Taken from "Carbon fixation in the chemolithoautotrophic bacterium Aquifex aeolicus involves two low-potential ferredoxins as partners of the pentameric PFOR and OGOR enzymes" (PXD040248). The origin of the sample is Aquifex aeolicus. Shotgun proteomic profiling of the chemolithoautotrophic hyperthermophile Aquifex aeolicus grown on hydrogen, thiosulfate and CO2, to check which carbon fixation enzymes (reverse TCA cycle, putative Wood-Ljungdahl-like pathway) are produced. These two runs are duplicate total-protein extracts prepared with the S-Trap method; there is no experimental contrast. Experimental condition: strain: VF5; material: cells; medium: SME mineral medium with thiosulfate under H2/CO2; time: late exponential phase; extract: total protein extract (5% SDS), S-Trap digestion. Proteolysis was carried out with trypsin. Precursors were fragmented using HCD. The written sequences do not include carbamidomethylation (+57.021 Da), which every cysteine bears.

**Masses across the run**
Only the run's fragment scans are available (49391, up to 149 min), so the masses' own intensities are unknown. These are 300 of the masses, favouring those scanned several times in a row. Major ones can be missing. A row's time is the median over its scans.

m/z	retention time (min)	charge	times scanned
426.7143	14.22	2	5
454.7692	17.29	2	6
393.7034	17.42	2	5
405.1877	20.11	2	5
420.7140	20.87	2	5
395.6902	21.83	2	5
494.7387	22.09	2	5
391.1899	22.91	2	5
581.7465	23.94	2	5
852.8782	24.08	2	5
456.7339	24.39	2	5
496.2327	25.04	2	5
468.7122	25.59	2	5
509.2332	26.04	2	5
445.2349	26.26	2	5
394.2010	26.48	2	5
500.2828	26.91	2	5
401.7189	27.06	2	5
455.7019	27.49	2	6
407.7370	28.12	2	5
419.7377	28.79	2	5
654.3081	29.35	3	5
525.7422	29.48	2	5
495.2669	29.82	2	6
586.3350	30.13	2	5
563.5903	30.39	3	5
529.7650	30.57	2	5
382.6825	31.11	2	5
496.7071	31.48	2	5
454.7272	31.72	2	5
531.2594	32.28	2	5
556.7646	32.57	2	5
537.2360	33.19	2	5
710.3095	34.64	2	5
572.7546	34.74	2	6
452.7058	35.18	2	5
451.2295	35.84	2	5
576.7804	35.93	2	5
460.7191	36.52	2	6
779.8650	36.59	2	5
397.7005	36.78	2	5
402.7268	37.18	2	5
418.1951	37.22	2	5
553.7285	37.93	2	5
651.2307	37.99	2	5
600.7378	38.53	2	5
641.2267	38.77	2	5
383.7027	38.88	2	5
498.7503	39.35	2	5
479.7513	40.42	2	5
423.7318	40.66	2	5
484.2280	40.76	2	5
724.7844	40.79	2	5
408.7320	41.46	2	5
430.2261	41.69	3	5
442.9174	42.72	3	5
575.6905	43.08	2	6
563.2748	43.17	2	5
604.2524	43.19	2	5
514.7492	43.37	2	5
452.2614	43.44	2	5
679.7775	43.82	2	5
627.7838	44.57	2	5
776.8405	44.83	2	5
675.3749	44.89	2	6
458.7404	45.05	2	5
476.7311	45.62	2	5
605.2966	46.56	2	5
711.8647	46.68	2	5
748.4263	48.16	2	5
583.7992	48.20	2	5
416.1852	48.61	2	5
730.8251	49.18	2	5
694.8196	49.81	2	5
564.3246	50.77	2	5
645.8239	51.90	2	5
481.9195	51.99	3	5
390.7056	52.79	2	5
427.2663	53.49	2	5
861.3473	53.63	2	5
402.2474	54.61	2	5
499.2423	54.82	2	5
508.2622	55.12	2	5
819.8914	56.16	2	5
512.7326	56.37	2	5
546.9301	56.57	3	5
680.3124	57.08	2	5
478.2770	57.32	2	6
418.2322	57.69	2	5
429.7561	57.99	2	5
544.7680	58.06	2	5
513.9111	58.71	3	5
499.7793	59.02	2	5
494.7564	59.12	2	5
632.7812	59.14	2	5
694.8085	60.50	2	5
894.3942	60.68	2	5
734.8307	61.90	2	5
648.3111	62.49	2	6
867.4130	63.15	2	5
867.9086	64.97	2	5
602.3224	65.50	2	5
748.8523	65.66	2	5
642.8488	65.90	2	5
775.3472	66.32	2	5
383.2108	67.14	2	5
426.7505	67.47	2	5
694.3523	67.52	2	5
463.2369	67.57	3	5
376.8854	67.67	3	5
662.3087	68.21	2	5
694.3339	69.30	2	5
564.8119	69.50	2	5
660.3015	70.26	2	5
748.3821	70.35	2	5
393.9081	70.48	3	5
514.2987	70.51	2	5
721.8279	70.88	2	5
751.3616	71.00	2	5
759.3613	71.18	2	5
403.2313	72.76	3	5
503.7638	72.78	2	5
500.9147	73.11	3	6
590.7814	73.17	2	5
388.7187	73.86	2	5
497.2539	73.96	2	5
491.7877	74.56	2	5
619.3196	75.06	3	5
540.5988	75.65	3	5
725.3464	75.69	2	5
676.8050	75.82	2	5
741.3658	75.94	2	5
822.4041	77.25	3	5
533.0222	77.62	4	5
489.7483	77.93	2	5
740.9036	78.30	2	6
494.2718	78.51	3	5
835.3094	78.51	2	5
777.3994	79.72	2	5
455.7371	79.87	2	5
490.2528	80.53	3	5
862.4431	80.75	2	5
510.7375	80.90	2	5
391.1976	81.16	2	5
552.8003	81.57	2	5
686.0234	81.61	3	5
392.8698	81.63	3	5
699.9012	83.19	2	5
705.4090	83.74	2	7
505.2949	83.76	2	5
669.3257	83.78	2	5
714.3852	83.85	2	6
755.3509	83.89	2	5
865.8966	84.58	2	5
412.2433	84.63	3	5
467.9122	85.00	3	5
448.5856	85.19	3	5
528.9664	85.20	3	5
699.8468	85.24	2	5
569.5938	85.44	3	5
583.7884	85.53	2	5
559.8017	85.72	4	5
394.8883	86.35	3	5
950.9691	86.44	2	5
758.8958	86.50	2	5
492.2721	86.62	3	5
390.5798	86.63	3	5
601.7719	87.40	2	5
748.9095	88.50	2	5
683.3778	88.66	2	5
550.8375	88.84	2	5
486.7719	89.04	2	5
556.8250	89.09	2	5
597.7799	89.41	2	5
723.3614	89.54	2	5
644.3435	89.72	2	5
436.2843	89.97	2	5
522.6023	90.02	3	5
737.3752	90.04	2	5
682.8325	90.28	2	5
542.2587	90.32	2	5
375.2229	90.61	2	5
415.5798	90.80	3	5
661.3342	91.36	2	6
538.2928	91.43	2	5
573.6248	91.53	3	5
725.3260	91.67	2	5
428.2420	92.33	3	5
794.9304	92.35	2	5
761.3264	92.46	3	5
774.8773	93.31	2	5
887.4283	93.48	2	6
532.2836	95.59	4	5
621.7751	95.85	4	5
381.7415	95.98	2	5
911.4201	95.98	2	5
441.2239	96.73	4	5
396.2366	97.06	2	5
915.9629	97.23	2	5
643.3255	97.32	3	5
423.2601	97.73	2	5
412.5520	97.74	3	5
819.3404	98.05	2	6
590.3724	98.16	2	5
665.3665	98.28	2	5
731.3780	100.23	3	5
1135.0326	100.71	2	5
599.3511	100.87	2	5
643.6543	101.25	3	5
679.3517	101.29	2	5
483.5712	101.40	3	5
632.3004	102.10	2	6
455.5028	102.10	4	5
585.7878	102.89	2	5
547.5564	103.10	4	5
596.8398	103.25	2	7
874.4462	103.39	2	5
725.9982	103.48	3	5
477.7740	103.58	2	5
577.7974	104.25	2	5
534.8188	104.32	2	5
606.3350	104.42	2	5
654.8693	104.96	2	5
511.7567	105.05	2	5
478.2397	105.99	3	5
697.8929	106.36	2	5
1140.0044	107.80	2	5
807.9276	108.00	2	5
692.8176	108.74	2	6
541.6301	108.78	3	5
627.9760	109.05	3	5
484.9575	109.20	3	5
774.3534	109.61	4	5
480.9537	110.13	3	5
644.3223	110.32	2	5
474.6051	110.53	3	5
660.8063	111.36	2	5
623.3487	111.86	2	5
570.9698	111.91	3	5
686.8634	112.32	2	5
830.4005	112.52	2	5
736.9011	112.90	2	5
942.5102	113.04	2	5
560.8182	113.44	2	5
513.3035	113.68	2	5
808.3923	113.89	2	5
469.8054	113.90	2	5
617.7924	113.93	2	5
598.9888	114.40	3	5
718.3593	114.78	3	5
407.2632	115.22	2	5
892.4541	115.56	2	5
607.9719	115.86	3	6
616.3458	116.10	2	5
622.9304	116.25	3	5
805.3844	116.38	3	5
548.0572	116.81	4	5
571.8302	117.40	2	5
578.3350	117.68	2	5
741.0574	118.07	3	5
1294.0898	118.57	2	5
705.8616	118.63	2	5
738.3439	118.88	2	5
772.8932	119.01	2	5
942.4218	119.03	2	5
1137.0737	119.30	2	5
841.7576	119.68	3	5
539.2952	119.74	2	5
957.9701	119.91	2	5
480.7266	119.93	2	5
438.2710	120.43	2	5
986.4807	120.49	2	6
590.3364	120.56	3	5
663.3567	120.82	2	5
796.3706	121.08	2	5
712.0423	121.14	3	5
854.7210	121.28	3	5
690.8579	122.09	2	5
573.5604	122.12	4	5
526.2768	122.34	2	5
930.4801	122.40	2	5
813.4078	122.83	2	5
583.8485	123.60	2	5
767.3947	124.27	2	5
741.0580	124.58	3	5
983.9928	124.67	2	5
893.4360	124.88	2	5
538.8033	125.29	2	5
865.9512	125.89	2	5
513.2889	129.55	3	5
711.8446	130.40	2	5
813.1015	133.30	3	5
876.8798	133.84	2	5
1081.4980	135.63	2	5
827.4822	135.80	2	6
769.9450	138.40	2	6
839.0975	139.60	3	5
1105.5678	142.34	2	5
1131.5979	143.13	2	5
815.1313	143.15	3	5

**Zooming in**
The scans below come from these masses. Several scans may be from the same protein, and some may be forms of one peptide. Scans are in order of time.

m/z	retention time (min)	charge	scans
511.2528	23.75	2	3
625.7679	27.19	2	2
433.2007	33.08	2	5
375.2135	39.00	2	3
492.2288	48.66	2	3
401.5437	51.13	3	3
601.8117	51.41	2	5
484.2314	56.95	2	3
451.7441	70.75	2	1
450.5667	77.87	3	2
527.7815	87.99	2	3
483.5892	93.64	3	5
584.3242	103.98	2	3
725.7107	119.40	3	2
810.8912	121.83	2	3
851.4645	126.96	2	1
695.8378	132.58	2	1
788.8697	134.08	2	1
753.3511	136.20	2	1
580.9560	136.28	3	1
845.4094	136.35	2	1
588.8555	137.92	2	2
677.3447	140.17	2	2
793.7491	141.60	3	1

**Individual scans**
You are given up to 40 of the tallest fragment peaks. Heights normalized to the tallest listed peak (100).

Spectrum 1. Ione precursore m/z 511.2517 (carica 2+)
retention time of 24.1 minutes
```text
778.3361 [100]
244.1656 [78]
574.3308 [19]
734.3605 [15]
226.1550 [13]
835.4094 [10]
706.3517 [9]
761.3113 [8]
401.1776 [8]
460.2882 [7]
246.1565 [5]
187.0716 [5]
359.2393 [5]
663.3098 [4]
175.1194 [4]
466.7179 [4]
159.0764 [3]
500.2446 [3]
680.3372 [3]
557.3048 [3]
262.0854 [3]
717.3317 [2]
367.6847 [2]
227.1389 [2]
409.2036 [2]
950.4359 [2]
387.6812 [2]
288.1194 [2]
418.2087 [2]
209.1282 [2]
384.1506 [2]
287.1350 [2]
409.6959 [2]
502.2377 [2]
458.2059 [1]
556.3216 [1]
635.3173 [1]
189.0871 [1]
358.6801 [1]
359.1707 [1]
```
Explained peaks: {"226.16": "y2-H2O+", "227.14": "y2-NH3+", "244.17": "y2+", "384.15": "b3-NH3+", "401.18": "b3+", "500.24": "b4+", "635.32": "a5+", "663.31": "b5+", "761.31": "b6-NH3+", "778.34": "b6+"}
Sequences that fit: {"REDVYDPK": "secure, 98%"}

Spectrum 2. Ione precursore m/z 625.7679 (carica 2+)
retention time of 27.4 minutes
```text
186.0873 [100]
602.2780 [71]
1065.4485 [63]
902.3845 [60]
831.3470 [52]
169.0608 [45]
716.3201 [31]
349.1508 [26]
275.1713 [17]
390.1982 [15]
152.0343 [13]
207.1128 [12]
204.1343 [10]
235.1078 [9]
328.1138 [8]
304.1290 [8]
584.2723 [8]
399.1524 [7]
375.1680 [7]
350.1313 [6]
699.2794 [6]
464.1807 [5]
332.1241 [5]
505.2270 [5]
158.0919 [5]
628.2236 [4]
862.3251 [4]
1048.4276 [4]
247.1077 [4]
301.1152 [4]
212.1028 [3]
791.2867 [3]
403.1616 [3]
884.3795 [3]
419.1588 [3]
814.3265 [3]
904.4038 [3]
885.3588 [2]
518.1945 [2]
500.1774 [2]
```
Explained peaks: {"158.09": "a2+", "169.06": "b2-NH3+", "186.09": "b2+", "204.13": "y2+", "207.11": "internal-YA-CO", "212.10": "internal-NP", "235.11": "internal-YA", "275.17": "y3+", "301.12": "internal-ADN", "328.11": "internal-PDD", "332.12": "b3-NH3+", "349.15": "b3+", "390.20": "y4+", "399.15": "internal-PDDA", "403.16": "b4-NH3+", "464.18": "internal-YADN", "505.23": "y5+", "584.27": "y6-H2O+", "602.28": "y6+", "716.32": "y7+", "814.33": "y8-NH3+", "831.35": "y8+", "884.38": "y9-H2O+", "885.36": "y9-NH3+", "902.38": "y9+", "1048.43": "y10-NH3+", "1065.45": "y10+"}
Sequences that fit: {"GQYADNPDDAGK": "secure, 99%"}

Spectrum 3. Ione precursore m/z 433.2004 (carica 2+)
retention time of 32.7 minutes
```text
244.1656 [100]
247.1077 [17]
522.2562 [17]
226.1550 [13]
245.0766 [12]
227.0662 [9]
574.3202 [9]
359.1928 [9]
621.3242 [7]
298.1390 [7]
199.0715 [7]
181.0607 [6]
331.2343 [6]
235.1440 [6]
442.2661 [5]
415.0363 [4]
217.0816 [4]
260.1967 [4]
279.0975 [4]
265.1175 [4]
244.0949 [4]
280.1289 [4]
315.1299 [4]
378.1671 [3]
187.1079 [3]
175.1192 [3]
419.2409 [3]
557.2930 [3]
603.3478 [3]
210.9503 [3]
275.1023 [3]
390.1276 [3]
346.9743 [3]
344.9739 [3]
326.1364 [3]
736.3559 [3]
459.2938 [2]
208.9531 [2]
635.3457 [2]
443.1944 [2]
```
Explained peaks: {"217.08": "a2+", "226.16": "y2-H2O+", "227.07": "b2-H2O+", "244.17": "y2+", "245.08": "b2+", "279.10": "internal-YD", "326.14": "b3-H2O+", "359.19": "y3+", "378.17": "internal-DVY", "522.26": "y4+", "621.32": "y5+", "736.36": "y6+"}
Sequences that fit: {"EDVYDPK": "secure, 99%"}

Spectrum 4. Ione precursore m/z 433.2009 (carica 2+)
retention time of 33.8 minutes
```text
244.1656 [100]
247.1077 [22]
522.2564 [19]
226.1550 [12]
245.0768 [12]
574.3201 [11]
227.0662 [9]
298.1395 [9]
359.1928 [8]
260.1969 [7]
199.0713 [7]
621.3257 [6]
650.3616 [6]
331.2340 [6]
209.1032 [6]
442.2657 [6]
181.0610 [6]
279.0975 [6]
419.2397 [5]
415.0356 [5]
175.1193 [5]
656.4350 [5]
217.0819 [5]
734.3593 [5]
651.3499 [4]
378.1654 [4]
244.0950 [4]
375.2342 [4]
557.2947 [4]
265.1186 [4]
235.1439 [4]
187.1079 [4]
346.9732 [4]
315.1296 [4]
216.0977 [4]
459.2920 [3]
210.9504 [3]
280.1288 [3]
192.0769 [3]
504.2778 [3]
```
Same precursor as scan 3. Recurring here: scan 3's b2+, y2+, y3+, y4+ and y5+.
Explained peaks: {"217.08": "a2+", "226.16": "y2-H2O+", "227.07": "b2-H2O+", "244.17": "y2+", "245.08": "b2+", "279.10": "internal-YD", "359.19": "y3+", "378.17": "internal-DVY", "522.26": "y4+", "621.33": "y5+"}
Sequences that fit: {"EDVYDPK": "secure, 99%"}

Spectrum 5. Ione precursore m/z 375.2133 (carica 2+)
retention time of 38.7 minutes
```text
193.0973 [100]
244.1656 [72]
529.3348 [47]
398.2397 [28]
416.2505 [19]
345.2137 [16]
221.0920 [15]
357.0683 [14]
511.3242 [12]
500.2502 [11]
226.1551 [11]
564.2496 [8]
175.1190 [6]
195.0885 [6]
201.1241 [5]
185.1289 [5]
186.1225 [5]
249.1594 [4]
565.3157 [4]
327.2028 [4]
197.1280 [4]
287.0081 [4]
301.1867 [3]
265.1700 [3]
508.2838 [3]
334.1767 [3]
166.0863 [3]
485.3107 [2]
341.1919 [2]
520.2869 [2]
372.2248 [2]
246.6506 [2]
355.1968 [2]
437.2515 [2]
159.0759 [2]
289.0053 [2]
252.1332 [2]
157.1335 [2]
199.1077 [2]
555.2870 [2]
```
Explained peaks: {"157.13": "internal-IA-CO", "185.13": "internal-IA", "193.10": "a2+", "199.11": "internal-TP", "221.09": "b2+", "226.16": "y2-H2O+", "244.17": "y2+", "265.17": "y5++", "327.20": "y3-H2O+", "334.18": "b3+", "345.21": "y3+", "398.24": "y4-H2O+", "416.25": "y4+", "511.32": "y5-H2O+", "529.33": "y5+"}
Sequences that fit: {"GYIATPK": "secure, 98%"}

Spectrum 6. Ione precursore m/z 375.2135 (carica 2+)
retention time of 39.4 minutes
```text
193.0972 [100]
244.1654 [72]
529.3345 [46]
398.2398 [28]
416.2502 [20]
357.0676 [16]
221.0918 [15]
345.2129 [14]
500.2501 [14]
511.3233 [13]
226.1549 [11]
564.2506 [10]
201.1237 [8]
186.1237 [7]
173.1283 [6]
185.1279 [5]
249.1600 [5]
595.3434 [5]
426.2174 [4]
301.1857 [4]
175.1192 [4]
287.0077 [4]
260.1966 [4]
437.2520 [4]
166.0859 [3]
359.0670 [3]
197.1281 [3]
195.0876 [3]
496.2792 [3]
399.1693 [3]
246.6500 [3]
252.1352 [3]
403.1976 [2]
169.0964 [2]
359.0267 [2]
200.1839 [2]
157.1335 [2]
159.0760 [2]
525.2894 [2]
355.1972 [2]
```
The same precursor as scan 5. Shared peaks include that scan's b2+, y2+, y3+, y4+ and y5+.
Explained peaks: {"157.13": "internal-IA-CO", "185.13": "internal-IA", "193.10": "a2+", "221.09": "b2+", "226.15": "y2-H2O+", "244.17": "y2+", "345.21": "y3+", "398.24": "y4-H2O+", "416.25": "y4+", "511.32": "y5-H2O+", "529.33": "y5+"}
Sequences that fit: {"GYIATPK": "secure, 98%"}

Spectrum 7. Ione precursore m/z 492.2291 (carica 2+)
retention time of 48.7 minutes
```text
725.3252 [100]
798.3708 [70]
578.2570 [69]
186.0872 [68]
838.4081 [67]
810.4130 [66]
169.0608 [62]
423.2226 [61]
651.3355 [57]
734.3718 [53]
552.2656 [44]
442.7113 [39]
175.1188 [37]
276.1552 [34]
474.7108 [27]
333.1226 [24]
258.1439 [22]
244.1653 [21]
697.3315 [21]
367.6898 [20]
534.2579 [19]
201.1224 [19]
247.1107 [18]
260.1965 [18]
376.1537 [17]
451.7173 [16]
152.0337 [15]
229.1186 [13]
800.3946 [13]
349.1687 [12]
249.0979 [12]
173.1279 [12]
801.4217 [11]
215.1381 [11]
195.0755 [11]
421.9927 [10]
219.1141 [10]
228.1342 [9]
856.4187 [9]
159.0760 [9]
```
Explained peaks: {"169.06": "b2-NH3+", "186.09": "b2+", "258.14": "y2-H2O+", "276.16": "y2+", "333.12": "b3+", "376.15": "internal-M[Oxidation]VE", "423.22": "y3+", "534.26": "y4-H2O+", "552.27": "y4+", "651.34": "y5+", "734.37": "y6-CH4SO+", "798.37": "y6+"}
Sequences that fit: {"GQM[Oxidation]VEFEK": "secure, 99%"}

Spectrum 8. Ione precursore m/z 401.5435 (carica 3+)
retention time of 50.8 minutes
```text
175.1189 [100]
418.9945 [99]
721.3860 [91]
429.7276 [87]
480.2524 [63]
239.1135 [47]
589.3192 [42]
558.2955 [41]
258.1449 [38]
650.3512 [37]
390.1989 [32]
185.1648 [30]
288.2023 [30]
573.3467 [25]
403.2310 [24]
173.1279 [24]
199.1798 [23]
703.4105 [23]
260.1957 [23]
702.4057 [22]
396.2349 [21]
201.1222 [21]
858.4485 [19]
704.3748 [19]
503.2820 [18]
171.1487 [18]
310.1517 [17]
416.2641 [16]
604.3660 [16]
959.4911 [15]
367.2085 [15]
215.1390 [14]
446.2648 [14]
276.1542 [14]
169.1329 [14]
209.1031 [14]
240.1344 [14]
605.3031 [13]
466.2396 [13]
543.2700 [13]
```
Explained peaks: {"258.14": "y2-H2O+", "276.15": "y2+", "310.15": "internal-THA", "390.20": "y3+", "429.73": "y7++", "480.25": "y8++", "503.28": "y4+", "558.30": "y10++", "650.35": "y5+", "721.39": "y6+", "858.45": "y7+", "959.49": "y8+"}
Sequences that fit: {"SGVTHAFLNEK": "secure, 99%"}

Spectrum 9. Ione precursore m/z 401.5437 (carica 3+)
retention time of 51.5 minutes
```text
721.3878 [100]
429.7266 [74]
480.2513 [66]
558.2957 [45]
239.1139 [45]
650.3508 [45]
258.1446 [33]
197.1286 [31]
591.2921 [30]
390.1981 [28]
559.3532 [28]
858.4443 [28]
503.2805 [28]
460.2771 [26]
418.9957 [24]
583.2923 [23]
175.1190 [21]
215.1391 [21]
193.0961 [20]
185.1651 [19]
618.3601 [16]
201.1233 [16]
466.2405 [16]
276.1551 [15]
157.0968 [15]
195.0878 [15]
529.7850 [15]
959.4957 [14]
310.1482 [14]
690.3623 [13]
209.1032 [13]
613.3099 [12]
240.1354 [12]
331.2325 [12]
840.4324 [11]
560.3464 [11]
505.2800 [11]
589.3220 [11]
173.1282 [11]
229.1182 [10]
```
The same precursor as scan 8. Shared peaks include scan 8's y4+, y5+, y6+, y7+, y7++, y8+, y8++ and y10++.
Explained peaks: {"157.10": "internal-GV", "173.13": "internal-VT-CO", "201.12": "internal-VT", "209.10": "internal-HA", "239.11": "internal-TH", "258.14": "y2-H2O+", "276.16": "y2+", "310.15": "internal-THA", "390.20": "y3+", "429.73": "y7++", "480.25": "y8++", "503.28": "y4+", "529.79": "y9++", "558.30": "y10++", "650.35": "y5+", "721.39": "y6+", "840.43": "y7-H2O+", "858.44": "y7+", "959.50": "y8+"}
Sequences that fit: {"SGVTHAFLNEK": "secure, 99%"}

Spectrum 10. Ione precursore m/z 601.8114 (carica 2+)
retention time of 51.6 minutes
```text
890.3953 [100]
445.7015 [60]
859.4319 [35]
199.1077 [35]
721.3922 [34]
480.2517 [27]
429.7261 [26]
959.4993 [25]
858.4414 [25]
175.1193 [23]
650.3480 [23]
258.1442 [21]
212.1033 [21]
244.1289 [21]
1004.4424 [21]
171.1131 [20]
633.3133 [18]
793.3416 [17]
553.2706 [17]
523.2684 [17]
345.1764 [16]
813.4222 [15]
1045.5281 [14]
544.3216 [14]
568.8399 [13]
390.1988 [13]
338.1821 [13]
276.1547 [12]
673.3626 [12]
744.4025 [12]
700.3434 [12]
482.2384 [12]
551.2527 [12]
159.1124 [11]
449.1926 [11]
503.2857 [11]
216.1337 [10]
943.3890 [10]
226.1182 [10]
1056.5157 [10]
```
Same neutral mass as scan 8, at another charge. The peaks in common include that scan's y3+, y4+, y5+, y6+, y7+, y7++, y8+ and y8++.
Explained peaks: {"216.13": "a3+", "226.12": "b3-H2O+", "244.13": "b3+", "258.14": "y2-H2O+", "276.15": "y2+", "338.18": "internal-VTH", "345.18": "b4+", "390.20": "y3+", "429.73": "y7++", "480.25": "y8++", "482.24": "b5+", "503.29": "y4+", "553.27": "b6+", "633.31": "y5-NH3+", "650.35": "y5+", "700.34": "b7+", "721.39": "y6+", "813.42": "b8+", "858.44": "y7+", "959.50": "y8+", "1056.52": "b10+"}
Sequences that fit: {"SGVTHAFLNEK": "secure, 99%"}

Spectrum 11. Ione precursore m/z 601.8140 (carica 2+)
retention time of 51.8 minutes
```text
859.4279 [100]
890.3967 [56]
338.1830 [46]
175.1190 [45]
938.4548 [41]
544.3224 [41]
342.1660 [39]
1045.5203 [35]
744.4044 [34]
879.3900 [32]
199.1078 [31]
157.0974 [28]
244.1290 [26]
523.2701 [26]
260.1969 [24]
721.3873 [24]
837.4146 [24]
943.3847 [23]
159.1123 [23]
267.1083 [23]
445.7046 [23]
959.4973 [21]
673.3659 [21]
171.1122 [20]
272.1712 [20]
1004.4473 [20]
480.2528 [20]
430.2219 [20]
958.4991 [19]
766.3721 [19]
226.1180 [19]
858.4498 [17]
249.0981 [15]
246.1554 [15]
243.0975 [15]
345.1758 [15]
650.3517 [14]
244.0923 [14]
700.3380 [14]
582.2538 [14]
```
The same neutral mass as scan 9, at another charge and at about the same time. The peaks in common include that scan's y5+, y6+, y7+, y8+ and y8++.
Explained peaks: {"226.12": "b3-H2O+", "244.13": "b3+", "345.18": "b4+", "480.25": "y8++", "650.35": "y5+", "700.34": "b7+", "721.39": "y6+", "858.45": "y7+", "959.50": "y8+"}
Sequences that fit: {"SGVTHAFLNEK": "secure, 98%"}

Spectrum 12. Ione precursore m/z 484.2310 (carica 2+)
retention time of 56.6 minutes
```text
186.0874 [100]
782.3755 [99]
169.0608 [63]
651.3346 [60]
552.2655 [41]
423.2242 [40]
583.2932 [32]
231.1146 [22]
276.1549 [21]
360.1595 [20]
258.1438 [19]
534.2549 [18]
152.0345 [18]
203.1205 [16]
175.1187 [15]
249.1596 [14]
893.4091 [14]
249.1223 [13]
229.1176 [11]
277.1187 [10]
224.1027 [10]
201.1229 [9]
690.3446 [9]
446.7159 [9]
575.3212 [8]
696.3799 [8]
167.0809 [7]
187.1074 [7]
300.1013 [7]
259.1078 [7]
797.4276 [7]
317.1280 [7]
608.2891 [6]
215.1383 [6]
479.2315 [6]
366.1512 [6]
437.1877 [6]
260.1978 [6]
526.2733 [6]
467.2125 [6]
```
Relative to scan 7, this peptide measures about 16.00 Da lighter. Shared peaks include scan 7's b2+, y2+, y3+, y4+ and y5+. Shifted by that mass: scan 7's b3+ to 317.13, y6+ to 782.38.
Explained peaks: {"169.06": "b2-NH3+", "186.09": "b2+", "201.12": "internal-VE-CO", "203.12": "internal-MV-CO", "229.12": "internal-VE", "231.11": "internal-MV", "249.12": "internal-EF-CO", "258.14": "y2-H2O+", "259.11": "internal-EF-H2O", "276.15": "y2+", "277.12": "internal-EF", "300.10": "b3-NH3+", "317.13": "b3+", "360.16": "internal-MVE", "423.22": "y3+", "446.72": "y7-H2O++", "534.25": "y4-H2O+", "552.27": "y4+", "651.33": "y5+", "782.38": "y6+", "893.41": "y7-NH3+"}
Sequences that fit: {"GQMVEFEK": "secure, 99%"}

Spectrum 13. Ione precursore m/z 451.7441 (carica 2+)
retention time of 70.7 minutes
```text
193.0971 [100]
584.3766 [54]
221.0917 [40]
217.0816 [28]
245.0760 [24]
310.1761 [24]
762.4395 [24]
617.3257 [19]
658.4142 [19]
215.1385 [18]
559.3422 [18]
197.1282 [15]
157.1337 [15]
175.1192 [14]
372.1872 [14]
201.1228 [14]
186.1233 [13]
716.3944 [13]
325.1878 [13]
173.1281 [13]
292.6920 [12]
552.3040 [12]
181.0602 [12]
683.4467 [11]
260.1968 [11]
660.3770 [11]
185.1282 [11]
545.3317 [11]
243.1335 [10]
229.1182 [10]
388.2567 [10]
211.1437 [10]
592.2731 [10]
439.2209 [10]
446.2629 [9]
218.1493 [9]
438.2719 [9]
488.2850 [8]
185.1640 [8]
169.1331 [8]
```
Explained peaks: {"201.12": "y2-NH3+", "217.08": "a2+", "218.15": "y2+", "245.08": "b2+", "439.22": "b4-H2O+", "446.26": "y4+", "559.34": "y5+", "658.41": "y6+"}
Sequences that fit: {"DEVIDIAK": "secure, 99%"}

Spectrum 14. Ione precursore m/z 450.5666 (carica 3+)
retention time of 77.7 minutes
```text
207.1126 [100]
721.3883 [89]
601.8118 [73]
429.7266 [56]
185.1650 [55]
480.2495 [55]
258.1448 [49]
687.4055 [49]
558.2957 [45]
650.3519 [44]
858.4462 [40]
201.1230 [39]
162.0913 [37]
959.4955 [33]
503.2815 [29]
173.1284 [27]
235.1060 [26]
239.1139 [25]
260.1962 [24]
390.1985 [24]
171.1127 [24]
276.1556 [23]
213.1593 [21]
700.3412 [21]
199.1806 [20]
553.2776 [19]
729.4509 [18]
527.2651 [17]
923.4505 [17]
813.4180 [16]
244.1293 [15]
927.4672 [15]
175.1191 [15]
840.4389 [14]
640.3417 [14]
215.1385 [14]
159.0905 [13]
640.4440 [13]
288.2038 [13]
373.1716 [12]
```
Against scan 11, the neutral mass is about 147.06 Da heavier. Shared peaks include scan 11's y5+, y6+, y7+, y8+ and y8++.
Explained peaks: {"173.13": "internal-VT-CO", "201.12": "internal-VT", "207.11": "a2+", "235.11": "b2+", "239.11": "internal-TH", "244.13": "internal-SGV", "258.14": "y2-H2O+", "276.16": "y2+", "373.17": "y3-NH3+", "390.20": "y3+", "429.73": "y7++", "480.25": "y8++", "503.28": "y4+", "558.30": "y10++", "601.81": "y11++", "650.35": "y5+", "700.34": "b7+", "721.39": "y6+", "840.44": "y7-H2O+", "858.45": "y7+", "959.50": "y8+"}
Sequences that fit: {"FSGVTHAFLNEK": "secure, 99%"}

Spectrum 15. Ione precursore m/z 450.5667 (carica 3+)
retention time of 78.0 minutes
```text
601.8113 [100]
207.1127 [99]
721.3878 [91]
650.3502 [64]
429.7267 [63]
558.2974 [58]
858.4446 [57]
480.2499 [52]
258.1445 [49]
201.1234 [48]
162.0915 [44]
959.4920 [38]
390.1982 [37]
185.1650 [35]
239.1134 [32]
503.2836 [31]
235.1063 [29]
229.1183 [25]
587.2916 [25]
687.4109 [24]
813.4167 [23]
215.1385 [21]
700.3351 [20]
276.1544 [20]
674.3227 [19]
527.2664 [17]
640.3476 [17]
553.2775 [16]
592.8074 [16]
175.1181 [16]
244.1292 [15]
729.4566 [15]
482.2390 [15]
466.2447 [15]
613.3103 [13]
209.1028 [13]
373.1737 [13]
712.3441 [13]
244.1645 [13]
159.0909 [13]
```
The same precursor as scan 14 and at about the same time. Recurring here: scan 14's y5+, y6+, y7+, y7++, y8+, y8++, y10++ and y11++.
Explained peaks: {"201.12": "internal-VT", "207.11": "a2+", "209.10": "internal-HA", "235.11": "b2+", "239.11": "internal-TH", "244.13": "internal-SGV", "258.14": "y2-H2O+", "276.15": "y2+", "373.17": "y3-NH3+", "390.20": "y3+", "429.73": "y7++", "480.25": "y8++", "503.28": "y4+", "558.30": "y10++", "592.81": "y11-H2O++", "601.81": "y11++", "650.35": "y5+", "700.34": "b7+", "721.39": "y6+", "858.44": "y7+", "959.49": "y8+"}
Sequences that fit: {"FSGVTHAFLNEK": "secure, 99%"}

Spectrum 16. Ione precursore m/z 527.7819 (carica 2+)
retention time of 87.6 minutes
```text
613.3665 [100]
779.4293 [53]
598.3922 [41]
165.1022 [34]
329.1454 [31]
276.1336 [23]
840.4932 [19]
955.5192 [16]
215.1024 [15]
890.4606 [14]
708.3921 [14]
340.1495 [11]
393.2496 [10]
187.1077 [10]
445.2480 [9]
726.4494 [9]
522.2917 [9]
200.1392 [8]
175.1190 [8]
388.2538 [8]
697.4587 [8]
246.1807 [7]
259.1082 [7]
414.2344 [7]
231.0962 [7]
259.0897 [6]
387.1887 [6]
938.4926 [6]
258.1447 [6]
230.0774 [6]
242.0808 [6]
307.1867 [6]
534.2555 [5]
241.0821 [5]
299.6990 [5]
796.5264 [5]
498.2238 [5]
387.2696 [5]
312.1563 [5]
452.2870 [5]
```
Explained peaks: {"246.18": "y2+", "258.14": "internal-ASV", "259.11": "b2-NH3+", "276.13": "b2+", "387.19": "internal-ASVE", "393.25": "y3+", "522.29": "y4+", "708.39": "y6+", "779.43": "y7+", "890.46": "y8-NH3+"}
Sequences that fit: {"FQASVEFVK": "secure, 99%"}

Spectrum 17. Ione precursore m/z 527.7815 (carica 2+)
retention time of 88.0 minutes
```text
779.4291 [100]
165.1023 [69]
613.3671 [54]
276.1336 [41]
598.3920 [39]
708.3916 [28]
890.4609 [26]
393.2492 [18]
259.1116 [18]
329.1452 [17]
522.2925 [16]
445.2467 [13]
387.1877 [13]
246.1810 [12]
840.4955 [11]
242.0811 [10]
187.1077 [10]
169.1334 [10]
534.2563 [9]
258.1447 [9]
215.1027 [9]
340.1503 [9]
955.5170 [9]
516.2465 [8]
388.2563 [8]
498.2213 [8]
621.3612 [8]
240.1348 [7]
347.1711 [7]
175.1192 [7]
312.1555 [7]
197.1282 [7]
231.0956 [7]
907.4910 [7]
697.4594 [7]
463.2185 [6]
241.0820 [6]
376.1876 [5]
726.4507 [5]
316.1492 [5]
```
Same precursor as scan 16 and at about the same time. Recurring here: that scan's b2+, y2+, y3+, y4+, y6+ and y7+.
Explained peaks: {"187.11": "internal-SV", "240.13": "internal-ASV-H2O", "246.18": "y2+", "258.14": "internal-ASV", "276.13": "b2+", "316.15": "internal-SVE", "347.17": "b3+", "376.19": "internal-VEF", "387.19": "internal-ASVE", "393.25": "y3+", "445.25": "y8-H2O++", "463.22": "internal-SVEF", "516.25": "b5-NH3+", "522.29": "y4+", "621.36": "y5+", "708.39": "y6+", "779.43": "y7+", "890.46": "y8-NH3+", "907.49": "y8+"}
Sequences that fit: {"FQASVEFVK": "secure, 99%"}

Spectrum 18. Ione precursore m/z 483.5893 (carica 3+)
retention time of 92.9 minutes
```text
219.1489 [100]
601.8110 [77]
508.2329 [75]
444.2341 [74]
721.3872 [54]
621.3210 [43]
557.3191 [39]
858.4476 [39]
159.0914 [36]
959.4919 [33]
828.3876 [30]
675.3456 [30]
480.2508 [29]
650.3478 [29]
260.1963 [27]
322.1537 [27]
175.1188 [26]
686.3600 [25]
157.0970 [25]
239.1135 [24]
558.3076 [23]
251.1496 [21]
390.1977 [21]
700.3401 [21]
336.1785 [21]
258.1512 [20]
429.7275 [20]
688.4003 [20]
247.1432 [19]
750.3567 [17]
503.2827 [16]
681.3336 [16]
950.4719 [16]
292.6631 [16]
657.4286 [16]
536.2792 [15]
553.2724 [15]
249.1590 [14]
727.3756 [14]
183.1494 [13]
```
Against scan 15, this peptide measures about 99.07 Da heavier. Recurring here: scan 15's y4+, y5+, y6+, y7+, y7++, y8+, y8++ and y11++.
Explained peaks: {"219.15": "a2+", "247.14": "b2+", "390.20": "y3+", "429.73": "y7++", "480.25": "y8++", "503.28": "y4+", "601.81": "y11++", "650.35": "y5+", "675.35": "y12++", "721.39": "y6+", "858.45": "y7+", "959.49": "y8+"}
Sequences that fit: {"VFSGVTHAFLNEK": "secure, 99%"}
Looks chimeric with: SPIHTYELWM[Oxidation]R, 3+, precursor 483.57. Ions: y1+ 175.12, y2+ 322.15, y3+ 508.23, b5+ 536.28, y4+ 621.32, y5+ 750.36, b7+ 828.39

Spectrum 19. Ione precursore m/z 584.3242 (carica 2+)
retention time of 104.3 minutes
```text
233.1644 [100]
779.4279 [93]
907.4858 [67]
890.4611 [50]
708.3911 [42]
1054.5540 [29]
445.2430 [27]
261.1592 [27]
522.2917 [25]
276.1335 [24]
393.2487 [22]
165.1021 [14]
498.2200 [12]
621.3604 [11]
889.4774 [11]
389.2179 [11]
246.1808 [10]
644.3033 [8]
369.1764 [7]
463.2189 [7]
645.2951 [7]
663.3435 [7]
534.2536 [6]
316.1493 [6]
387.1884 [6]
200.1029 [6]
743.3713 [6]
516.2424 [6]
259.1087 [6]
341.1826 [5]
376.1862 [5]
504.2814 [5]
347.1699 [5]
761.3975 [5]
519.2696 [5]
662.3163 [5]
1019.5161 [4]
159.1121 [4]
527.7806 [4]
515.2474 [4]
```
Relative to scan 16, the neutral mass is about 113.08 Da heavier. Shared peaks include that scan's y2+, y3+, y4+, y6+ and y7+. Shifted by that mass: that scan's b2+ to 389.22 (b3+ here).
Explained peaks: {"200.10": "internal-QA", "233.16": "a2+", "246.18": "y2+", "261.16": "b2+", "276.13": "internal-FQ", "316.15": "internal-SVE", "347.17": "internal-FQA", "376.19": "internal-VEF", "387.19": "internal-ASVE", "389.22": "b3+", "393.25": "y3+", "445.24": "y8-H2O++", "463.22": "internal-SVEF", "504.28": "y4-H2O+", "519.27": "y9-NH3++", "522.29": "y4+", "527.78": "y9++", "621.36": "y5+", "708.39": "y6+", "779.43": "y7+", "889.48": "y8-H2O+", "890.46": "y8-NH3+", "907.49": "y8+", "1054.55": "y9+"}
Sequences that fit: {"IFQASVEFVK": "secure, 99%"}

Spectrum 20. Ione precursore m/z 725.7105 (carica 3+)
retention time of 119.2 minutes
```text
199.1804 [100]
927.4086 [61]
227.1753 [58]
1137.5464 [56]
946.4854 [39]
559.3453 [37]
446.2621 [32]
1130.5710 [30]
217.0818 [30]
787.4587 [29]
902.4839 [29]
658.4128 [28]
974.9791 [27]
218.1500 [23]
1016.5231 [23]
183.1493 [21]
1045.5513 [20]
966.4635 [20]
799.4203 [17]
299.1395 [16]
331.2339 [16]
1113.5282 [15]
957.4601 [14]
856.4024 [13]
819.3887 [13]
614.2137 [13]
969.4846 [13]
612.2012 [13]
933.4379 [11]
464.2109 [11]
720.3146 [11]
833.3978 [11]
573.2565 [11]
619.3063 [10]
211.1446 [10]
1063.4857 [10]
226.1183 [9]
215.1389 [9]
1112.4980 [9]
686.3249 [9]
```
Compared with scan 13, this peptide measures about 1272.64 Da heavier. Shared peaks include that scan's y2+, y4+, y5+ and y6+.
Explained peaks: {"199.18": "a2+", "218.15": "y2+", "227.18": "b2+", "331.23": "y3+", "446.26": "y4+", "559.35": "y5+", "658.41": "y6+", "686.32": "b12-NH3++", "787.46": "y7+", "799.42": "b7+", "902.48": "y8+", "946.49": "b8+", "966.46": "y17-NH3++", "974.98": "y17++", "1016.52": "y9+", "1045.55": "b9+", "1130.57": "y10+"}
Sequences that fit: {"ILAEKDEFVNNDEVIDIAK": "secure, 99%"}

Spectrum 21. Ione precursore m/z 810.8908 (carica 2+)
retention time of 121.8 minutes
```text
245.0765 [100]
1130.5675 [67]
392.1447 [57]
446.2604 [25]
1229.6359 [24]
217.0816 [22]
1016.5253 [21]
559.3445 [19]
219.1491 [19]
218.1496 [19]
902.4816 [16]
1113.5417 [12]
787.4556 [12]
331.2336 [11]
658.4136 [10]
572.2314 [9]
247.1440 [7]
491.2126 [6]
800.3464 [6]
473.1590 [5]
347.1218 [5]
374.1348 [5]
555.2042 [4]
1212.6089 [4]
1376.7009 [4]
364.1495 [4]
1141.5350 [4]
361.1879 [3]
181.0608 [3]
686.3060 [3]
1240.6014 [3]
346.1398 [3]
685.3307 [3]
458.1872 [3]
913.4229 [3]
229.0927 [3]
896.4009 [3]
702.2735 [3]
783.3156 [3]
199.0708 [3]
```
Relative to scan 20, the neutral mass is about 554.34 Da lighter. Recurring here: scan 20's y3+, y4+, y5+, y6+, y7+, y8+, y9+ and y10+. Shifted by that mass: scan 20's b7+ to 245.08 (b2+ here), b8+ to 392.14 (b3+ here), b9+ to 491.21 (b4+ here).
Explained peaks: {"217.08": "a2+", "218.15": "y2+", "219.15": "internal-FV-CO", "229.09": "internal-NN", "245.08": "b2+", "247.14": "internal-FV", "331.23": "y3+", "361.19": "internal-FVN", "364.15": "a3+", "374.13": "b3-H2O+", "392.14": "b3+", "446.26": "y4+", "458.19": "internal-NDEV", "473.16": "internal-NNDE", "491.21": "b4+", "559.34": "y5+", "658.41": "y6+", "702.27": "b6-NH3+", "787.46": "y7+", "902.48": "y8+", "1016.53": "y9+", "1113.54": "y10-NH3+", "1130.57": "y10+", "1212.61": "y11-NH3+", "1229.64": "y11+", "1376.70": "y12+"}
Sequences that fit: {"DEFVNNDEVIDIAK": "secure, 99%"}

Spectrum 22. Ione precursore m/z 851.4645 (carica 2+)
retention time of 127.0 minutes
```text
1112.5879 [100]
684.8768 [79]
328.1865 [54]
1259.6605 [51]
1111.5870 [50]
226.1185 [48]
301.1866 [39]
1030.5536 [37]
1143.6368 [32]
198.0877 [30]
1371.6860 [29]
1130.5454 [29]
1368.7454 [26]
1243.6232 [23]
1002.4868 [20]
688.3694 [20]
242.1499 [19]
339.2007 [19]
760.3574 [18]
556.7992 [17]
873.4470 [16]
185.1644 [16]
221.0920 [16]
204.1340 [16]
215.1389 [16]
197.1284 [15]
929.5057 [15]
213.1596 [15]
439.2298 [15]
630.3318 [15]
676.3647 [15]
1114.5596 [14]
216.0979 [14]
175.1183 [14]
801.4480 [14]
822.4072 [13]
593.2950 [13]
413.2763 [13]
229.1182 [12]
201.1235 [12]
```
Explained peaks: {"221.09": "b2+", "339.20": "internal-LPQ", "676.36": "y12-NH3++", "684.88": "y12++", "688.37": "y6+", "801.45": "y7+", "929.51": "y8+", "1030.55": "y9+", "1111.59": "b10-NH3+", "1143.64": "y10+", "1368.75": "y12+"}
Sequences that fit: {"YGLPQLTQINAENIK": "secure, 99%"}

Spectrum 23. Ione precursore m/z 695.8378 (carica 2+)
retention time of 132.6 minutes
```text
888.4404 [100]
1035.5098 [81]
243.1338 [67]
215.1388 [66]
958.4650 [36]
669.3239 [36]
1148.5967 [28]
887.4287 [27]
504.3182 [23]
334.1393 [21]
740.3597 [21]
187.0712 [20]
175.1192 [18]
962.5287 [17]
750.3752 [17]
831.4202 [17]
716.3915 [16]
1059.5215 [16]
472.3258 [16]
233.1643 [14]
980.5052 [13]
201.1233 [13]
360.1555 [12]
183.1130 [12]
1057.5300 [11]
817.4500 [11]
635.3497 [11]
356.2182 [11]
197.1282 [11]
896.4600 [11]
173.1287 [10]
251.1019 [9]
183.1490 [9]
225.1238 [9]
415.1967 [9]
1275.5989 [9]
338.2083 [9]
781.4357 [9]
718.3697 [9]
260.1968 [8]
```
Explained peaks: {"187.07": "b2+", "334.14": "b3+", "360.16": "internal-PDF", "415.20": "b4-H2O+", "669.32": "y5+", "740.36": "y6+", "887.43": "y7+", "958.47": "y8+", "1057.53": "y9+"}
Sequences that fit: {"EGFVAFAPDFYK": "secure, 99%"}

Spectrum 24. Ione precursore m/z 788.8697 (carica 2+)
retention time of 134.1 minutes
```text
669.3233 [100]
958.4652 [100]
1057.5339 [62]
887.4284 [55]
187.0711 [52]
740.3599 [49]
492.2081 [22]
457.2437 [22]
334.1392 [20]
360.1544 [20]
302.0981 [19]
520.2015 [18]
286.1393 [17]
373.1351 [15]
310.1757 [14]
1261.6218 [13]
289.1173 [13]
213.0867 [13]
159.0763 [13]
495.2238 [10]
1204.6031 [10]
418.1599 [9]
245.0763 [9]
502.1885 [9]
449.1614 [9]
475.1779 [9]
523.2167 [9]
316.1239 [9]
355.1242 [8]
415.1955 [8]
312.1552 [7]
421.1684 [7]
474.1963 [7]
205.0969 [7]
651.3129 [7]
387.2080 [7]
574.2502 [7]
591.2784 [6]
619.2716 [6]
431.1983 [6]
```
Relative to scan 23, the neutral mass is about 186.06 Da heavier. Shared peaks include scan 23's y5+, y6+, y7+, y8+ and y9+. Moved by the same mass: scan 23's b2+ to 373.14 (b4+ here), b3+ to 520.20 (b5+ here).
Explained peaks: {"159.08": "a2+", "187.07": "b2+", "205.10": "internal-GF", "213.09": "internal-PD", "245.08": "internal-DE", "302.10": "internal-DEG", "310.18": "y2+", "334.14": "internal-EGF", "355.12": "b4-H2O+", "360.15": "internal-PDF", "373.14": "b4+", "457.24": "y3+", "492.21": "a5+", "502.19": "b5-H2O+", "520.20": "b5+", "523.22": "internal-PDFY", "591.28": "a6+", "619.27": "b6+", "651.31": "y5-H2O+", "669.32": "y5+", "740.36": "y6+", "887.43": "y7+", "958.47": "y8+", "1057.53": "y9+", "1204.60": "y10+", "1261.62": "y11+"}
Sequences that fit: {"ADEGFVAFAPDFYK": "secure, 99%"}

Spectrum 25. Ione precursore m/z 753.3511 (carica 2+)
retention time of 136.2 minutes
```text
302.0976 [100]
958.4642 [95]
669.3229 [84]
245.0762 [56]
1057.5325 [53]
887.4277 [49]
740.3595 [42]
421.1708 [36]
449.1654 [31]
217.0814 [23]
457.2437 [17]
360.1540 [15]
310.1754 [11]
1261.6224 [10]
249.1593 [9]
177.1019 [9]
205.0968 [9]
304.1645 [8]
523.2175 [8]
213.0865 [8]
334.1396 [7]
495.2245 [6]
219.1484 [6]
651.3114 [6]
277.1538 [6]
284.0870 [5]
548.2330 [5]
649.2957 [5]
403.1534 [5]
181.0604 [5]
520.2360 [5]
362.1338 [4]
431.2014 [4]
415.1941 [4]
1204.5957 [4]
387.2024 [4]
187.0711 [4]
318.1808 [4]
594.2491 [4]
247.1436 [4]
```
Compared with scan 24, the neutral mass is about 71.04 Da lighter. Shared peaks include that scan's y3+, y5+, y6+, y7+, y8+, y9+, y10+ and y11+. Shifted by that mass: scan 24's b4+ to 302.10 (b3+ here), b5+ to 449.17 (b4+ here), b6+ to 548.23 (b5+ here).
Explained peaks: {"177.10": "internal-GF-CO", "187.07": "internal-EG", "205.10": "internal-GF", "213.09": "internal-PD", "217.08": "a2+", "219.15": "internal-FV-CO", "245.08": "b2+", "247.14": "internal-FV", "284.09": "b3-H2O+", "302.10": "b3+", "304.16": "internal-GFV", "310.18": "y2+", "318.18": "internal-FVA", "334.14": "internal-EGF", "360.15": "internal-PDF", "387.20": "internal-AFAP", "421.17": "a4+", "449.17": "b4+", "457.24": "y3+", "520.24": "a5+", "523.22": "internal-PDFY", "548.23": "b5+", "651.31": "y5-H2O+", "669.32": "y5+", "740.36": "y6+", "887.43": "y7+", "958.46": "y8+", "1057.53": "y9+", "1204.60": "y10+", "1261.62": "y11+"}
Sequences that fit: {"DEGFVAFAPDFYK": "secure, 99%"}

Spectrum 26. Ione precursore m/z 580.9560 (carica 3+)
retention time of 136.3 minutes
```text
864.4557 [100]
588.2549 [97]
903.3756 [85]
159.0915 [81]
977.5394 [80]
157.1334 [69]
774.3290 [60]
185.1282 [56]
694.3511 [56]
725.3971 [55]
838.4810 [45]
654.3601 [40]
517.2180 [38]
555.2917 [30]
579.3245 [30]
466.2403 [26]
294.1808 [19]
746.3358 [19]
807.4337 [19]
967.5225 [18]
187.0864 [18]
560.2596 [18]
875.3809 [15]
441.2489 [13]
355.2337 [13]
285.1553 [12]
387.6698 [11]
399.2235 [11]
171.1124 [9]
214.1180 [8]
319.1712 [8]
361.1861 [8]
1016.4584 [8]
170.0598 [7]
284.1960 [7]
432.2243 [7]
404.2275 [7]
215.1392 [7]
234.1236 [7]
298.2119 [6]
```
Explained peaks: {"157.13": "internal-LA-CO", "159.09": "W immonium", "171.11": "internal-AV", "185.13": "internal-LA", "214.12": "internal-VN", "284.20": "internal-LAV", "285.16": "internal-AVN", "294.18": "y2+", "319.17": "y5-NH3++", "361.19": "internal-VNF", "387.67": "b6++", "432.22": "internal-AVNF", "441.25": "y3+", "517.22": "b4+", "555.29": "y4+", "560.26": "a5+", "588.25": "b5+", "654.36": "y5+", "725.40": "y6+", "746.34": "a6+", "774.33": "b6+", "838.48": "y7+", "875.38": "a7+", "903.38": "b7+", "967.52": "y8+", "1016.46": "b8+"}
Sequences that fit: {"RACEAWELAVNFFK": "secure, 99%"}

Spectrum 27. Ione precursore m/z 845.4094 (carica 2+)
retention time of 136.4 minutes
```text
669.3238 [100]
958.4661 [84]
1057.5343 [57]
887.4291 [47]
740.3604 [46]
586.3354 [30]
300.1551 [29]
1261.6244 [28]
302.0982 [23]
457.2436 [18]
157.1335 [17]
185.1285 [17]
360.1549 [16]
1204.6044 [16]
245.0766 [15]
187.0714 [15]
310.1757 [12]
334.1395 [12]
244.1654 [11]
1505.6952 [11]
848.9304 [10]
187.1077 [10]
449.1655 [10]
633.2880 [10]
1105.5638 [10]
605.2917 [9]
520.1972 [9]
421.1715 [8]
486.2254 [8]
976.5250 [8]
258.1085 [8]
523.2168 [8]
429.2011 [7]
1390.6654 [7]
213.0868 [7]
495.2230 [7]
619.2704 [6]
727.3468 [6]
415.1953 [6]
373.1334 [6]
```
Against scan 24, this peptide measures about 113.08 Da heavier. The peaks in common include scan 24's y3+, y5+, y6+, y7+, y8+, y9+, y10+ and y11+. Shifted by that mass: that scan's b2+ to 300.16 (b3+ here), b5+ to 633.29 (b6+ here).
Explained peaks: {"157.13": "a2+", "185.13": "b2+", "187.07": "internal-AD", "213.09": "internal-PD", "245.08": "internal-DE", "300.16": "b3+", "302.10": "internal-DEG", "310.18": "y2+", "334.14": "internal-EGF", "360.15": "internal-PDF", "373.13": "internal-ADEG", "429.20": "b4+", "449.17": "internal-DEGF", "457.24": "y3+", "523.22": "internal-PDFY", "605.29": "a6+", "633.29": "b6+", "669.32": "y5+", "740.36": "y6+", "887.43": "y7+", "958.47": "y8+", "1057.53": "y9+", "1204.60": "y10+", "1261.62": "y11+", "1390.67": "y12+", "1505.70": "y13+"}
Sequences that fit: {"LADEGFVAFAPDFYK": "secure, 99%"}

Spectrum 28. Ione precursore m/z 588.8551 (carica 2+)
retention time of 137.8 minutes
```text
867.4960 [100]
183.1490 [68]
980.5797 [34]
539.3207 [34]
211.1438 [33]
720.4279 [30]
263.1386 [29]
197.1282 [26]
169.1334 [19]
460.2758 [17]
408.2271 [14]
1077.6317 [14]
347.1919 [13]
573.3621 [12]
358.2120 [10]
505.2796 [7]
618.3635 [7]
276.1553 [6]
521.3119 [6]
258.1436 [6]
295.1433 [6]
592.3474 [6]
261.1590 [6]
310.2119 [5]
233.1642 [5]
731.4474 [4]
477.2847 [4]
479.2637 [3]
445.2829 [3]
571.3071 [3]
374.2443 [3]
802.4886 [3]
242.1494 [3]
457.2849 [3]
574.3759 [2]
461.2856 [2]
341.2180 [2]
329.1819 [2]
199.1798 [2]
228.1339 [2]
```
Explained peaks: {"169.13": "a2+", "183.15": "internal-PI-CO", "197.13": "b2+", "211.14": "internal-PI", "233.16": "internal-IF-CO", "258.14": "y2-H2O+", "261.16": "internal-IF", "276.16": "y2+", "295.14": "internal-FF", "310.21": "b3+", "329.18": "y3-H2O+", "347.19": "y3+", "358.21": "internal-PIF", "374.24": "internal-FIL", "408.23": "internal-IFF", "445.28": "internal-FILA", "457.28": "b4+", "460.28": "y4+", "505.28": "internal-PIFF", "521.31": "internal-IFFI", "539.32": "y9++", "573.36": "y5+", "618.36": "internal-PIFFI", "720.43": "y6+", "731.45": "internal-PIFFIL", "867.50": "y7+", "980.58": "y8+", "1077.63": "y9+"}
Sequences that fit: {"VPIFFILAEK": "secure, 99%"}

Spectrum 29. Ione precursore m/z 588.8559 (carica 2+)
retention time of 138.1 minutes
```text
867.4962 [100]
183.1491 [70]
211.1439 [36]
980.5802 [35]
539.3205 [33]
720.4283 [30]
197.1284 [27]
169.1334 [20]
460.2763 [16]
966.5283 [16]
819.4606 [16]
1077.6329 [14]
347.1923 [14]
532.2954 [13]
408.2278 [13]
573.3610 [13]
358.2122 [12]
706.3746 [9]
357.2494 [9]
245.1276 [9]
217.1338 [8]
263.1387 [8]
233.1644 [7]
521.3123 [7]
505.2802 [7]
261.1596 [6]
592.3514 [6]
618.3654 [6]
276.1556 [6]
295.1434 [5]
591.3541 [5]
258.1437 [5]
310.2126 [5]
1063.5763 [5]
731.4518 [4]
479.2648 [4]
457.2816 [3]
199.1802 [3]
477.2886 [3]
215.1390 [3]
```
The same precursor as scan 28 and at about the same time. Shared peaks include scan 28's y3+, y4+, y5+, y6+, y7+, y8+, y9+ and y9++.
Explained peaks: {"169.13": "a2+", "183.15": "internal-PI-CO", "197.13": "b2+", "211.14": "internal-PI", "233.16": "internal-IF-CO", "258.14": "y2-H2O+", "261.16": "internal-IF", "276.16": "y2+", "295.14": "internal-FF", "310.21": "b3+", "347.19": "y3+", "358.21": "internal-PIF", "408.23": "internal-IFF", "457.28": "b4+", "460.28": "y4+", "505.28": "internal-PIFF", "521.31": "internal-IFFI", "539.32": "y9++", "573.36": "y5+", "618.37": "internal-PIFFI", "720.43": "y6+", "731.45": "internal-PIFFIL", "867.50": "y7+", "980.58": "y8+", "1077.63": "y9+"}
Sequences that fit: {"VPIFFILAEK": "secure, 99%"}

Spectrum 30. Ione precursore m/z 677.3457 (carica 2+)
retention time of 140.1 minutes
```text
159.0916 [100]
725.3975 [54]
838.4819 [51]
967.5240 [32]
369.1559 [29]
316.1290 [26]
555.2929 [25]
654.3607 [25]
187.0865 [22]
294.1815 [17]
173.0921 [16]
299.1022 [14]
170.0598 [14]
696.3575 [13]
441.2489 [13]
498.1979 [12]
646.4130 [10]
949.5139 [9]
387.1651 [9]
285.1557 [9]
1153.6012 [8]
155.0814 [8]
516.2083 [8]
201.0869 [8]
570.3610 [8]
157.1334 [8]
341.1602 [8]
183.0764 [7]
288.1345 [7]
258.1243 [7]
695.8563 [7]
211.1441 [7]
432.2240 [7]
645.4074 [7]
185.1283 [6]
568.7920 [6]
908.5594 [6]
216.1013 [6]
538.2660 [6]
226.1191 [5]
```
Against scan 26, this peptide measures about 387.17 Da lighter. Shared peaks include scan 26's y2+, y3+, y4+, y5+, y6+, y7+ and y8+. Shifted by that mass: that scan's b5+ to 201.09 (b2+ here), b6+ to 387.17 (b3+ here), b7+ to 516.21 (b4+ here).
Explained peaks: {"157.13": "internal-LA-CO", "159.09": "W immonium", "173.09": "a2+", "183.08": "b2-H2O+", "185.13": "internal-LA", "201.09": "b2+", "258.12": "internal-AW", "285.16": "internal-AVN", "288.13": "internal-WE-CO", "294.18": "y2+", "316.13": "internal-WE", "369.16": "b3-H2O+", "387.17": "b3+", "432.22": "internal-AVNF", "441.25": "y3+", "498.20": "b4-H2O+", "516.21": "b4+", "538.27": "y4-NH3+", "555.29": "y4+", "568.79": "y9-NH3++", "654.36": "y5+", "725.40": "y6+", "838.48": "y7+", "949.51": "y8-H2O+", "967.52": "y8+", "1153.60": "y9+"}
Sequences that fit: {"EAWELAVNFFK": "secure, 99%"}

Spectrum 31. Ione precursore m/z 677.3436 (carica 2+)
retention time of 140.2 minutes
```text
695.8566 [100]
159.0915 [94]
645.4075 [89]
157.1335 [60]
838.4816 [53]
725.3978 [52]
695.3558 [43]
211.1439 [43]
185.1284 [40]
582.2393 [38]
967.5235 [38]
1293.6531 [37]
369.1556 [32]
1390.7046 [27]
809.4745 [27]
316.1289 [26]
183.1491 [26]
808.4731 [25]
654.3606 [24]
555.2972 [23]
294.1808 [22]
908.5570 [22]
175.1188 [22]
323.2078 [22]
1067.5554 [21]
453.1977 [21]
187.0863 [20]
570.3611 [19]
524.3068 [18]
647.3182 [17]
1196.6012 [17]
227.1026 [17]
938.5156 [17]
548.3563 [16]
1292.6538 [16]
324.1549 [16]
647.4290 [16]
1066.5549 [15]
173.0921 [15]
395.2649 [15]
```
The same precursor as scan 30 and at about the same time. The peaks in common include scan 30's y2+, y4+, y5+, y6+, y7+ and y8+.
Explained peaks: {"159.09": "W immonium", "173.09": "a2+", "294.18": "y2+", "369.16": "b3-H2O+", "555.30": "y4+", "654.36": "y5+", "725.40": "y6+", "838.48": "y7+", "967.52": "y8+"}
Sequences that fit: {"EAWELAVNFFK": "secure, 99%"}

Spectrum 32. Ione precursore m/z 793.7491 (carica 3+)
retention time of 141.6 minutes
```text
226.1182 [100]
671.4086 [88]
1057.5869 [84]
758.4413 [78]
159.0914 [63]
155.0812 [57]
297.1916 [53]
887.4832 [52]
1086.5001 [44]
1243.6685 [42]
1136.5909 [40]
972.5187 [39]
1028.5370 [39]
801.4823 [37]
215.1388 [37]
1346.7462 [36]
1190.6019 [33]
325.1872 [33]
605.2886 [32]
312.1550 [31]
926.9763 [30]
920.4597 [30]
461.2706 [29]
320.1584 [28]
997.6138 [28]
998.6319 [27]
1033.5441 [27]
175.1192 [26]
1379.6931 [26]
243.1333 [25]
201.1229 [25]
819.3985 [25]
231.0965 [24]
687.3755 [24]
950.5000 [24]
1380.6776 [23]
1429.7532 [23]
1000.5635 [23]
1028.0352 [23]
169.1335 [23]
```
Explained peaks: {"155.08": "b2+", "159.09": "W immonium", "201.12": "internal-LS", "215.14": "internal-LE-CO", "226.12": "b3+", "243.13": "internal-LE", "297.19": "a4+", "325.19": "b4+", "461.27": "y4+", "671.41": "y6+", "758.44": "y7+", "887.48": "y8+", "950.50": "b9+", "1000.56": "y9+", "1028.04": "y17++", "1028.54": "y17++ isotope", "1057.59": "y10+", "1136.59": "b10+", "1243.67": "y11+", "1379.69": "b12+", "1429.75": "y12+"}
Sequences that fit: {"GPAVLVFHEWWGLESPLSNIK": "probable, 90%"}

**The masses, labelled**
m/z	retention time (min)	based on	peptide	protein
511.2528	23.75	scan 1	REDVYDPK	aq_1997
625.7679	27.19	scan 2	GQYADNPDDAGK	aq_1997
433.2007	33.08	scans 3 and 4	EDVYDPK	aq_1997
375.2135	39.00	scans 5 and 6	GYIATPK	aq_1997
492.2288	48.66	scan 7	GQM[Oxidation]VEFEK	aq_1997
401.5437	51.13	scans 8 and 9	SGVTHAFLNEK	aq_1997
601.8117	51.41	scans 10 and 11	SGVTHAFLNEK	aq_1997
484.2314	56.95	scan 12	GQMVEFEK	aq_1997
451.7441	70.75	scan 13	DEVIDIAK	aq_1997
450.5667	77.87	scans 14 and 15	FSGVTHAFLNEK	aq_1997
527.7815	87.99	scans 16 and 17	FQASVEFVK	aq_1997
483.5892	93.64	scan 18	VFSGVTHAFLNEK	aq_1997
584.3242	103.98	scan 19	IFQASVEFVK	aq_1997
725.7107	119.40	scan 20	ILAEKDEFVNNDEVIDIAK	aq_1997
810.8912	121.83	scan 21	DEFVNNDEVIDIAK	aq_1997
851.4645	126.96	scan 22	YGLPQLTQINAENIK	aq_1997
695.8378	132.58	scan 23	EGFVAFAPDFYK	aq_1997
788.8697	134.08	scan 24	ADEGFVAFAPDFYK	aq_1997
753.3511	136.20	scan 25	DEGFVAFAPDFYK	aq_1997
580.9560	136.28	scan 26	RACEAWELAVNFFK	aq_1997
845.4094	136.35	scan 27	LADEGFVAFAPDFYK	aq_1997
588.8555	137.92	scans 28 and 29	VPIFFILAEK	aq_1997
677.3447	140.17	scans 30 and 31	EAWELAVNFFK	aq_1997
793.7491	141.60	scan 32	GPAVLVFHEWWGLESPLSNIK	aq_1997

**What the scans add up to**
- Scans 1, 2, 3, 4, 5, 6, 7, 8, 9, 10, 11, 12, 13, 14, 15, 16, 17, 18, 19, 20, 21, 22, 23, 24, 25, 26, 27, 28, 29, 30, 31 and 32: 22 peptides of Putative carboxymethylenebutenolidase (aq_1997, O67802). These scans cover residues 2-9, 16-22, 25-45, 51-77, 93-102, 142-180 and 193-227 of its 231 residues.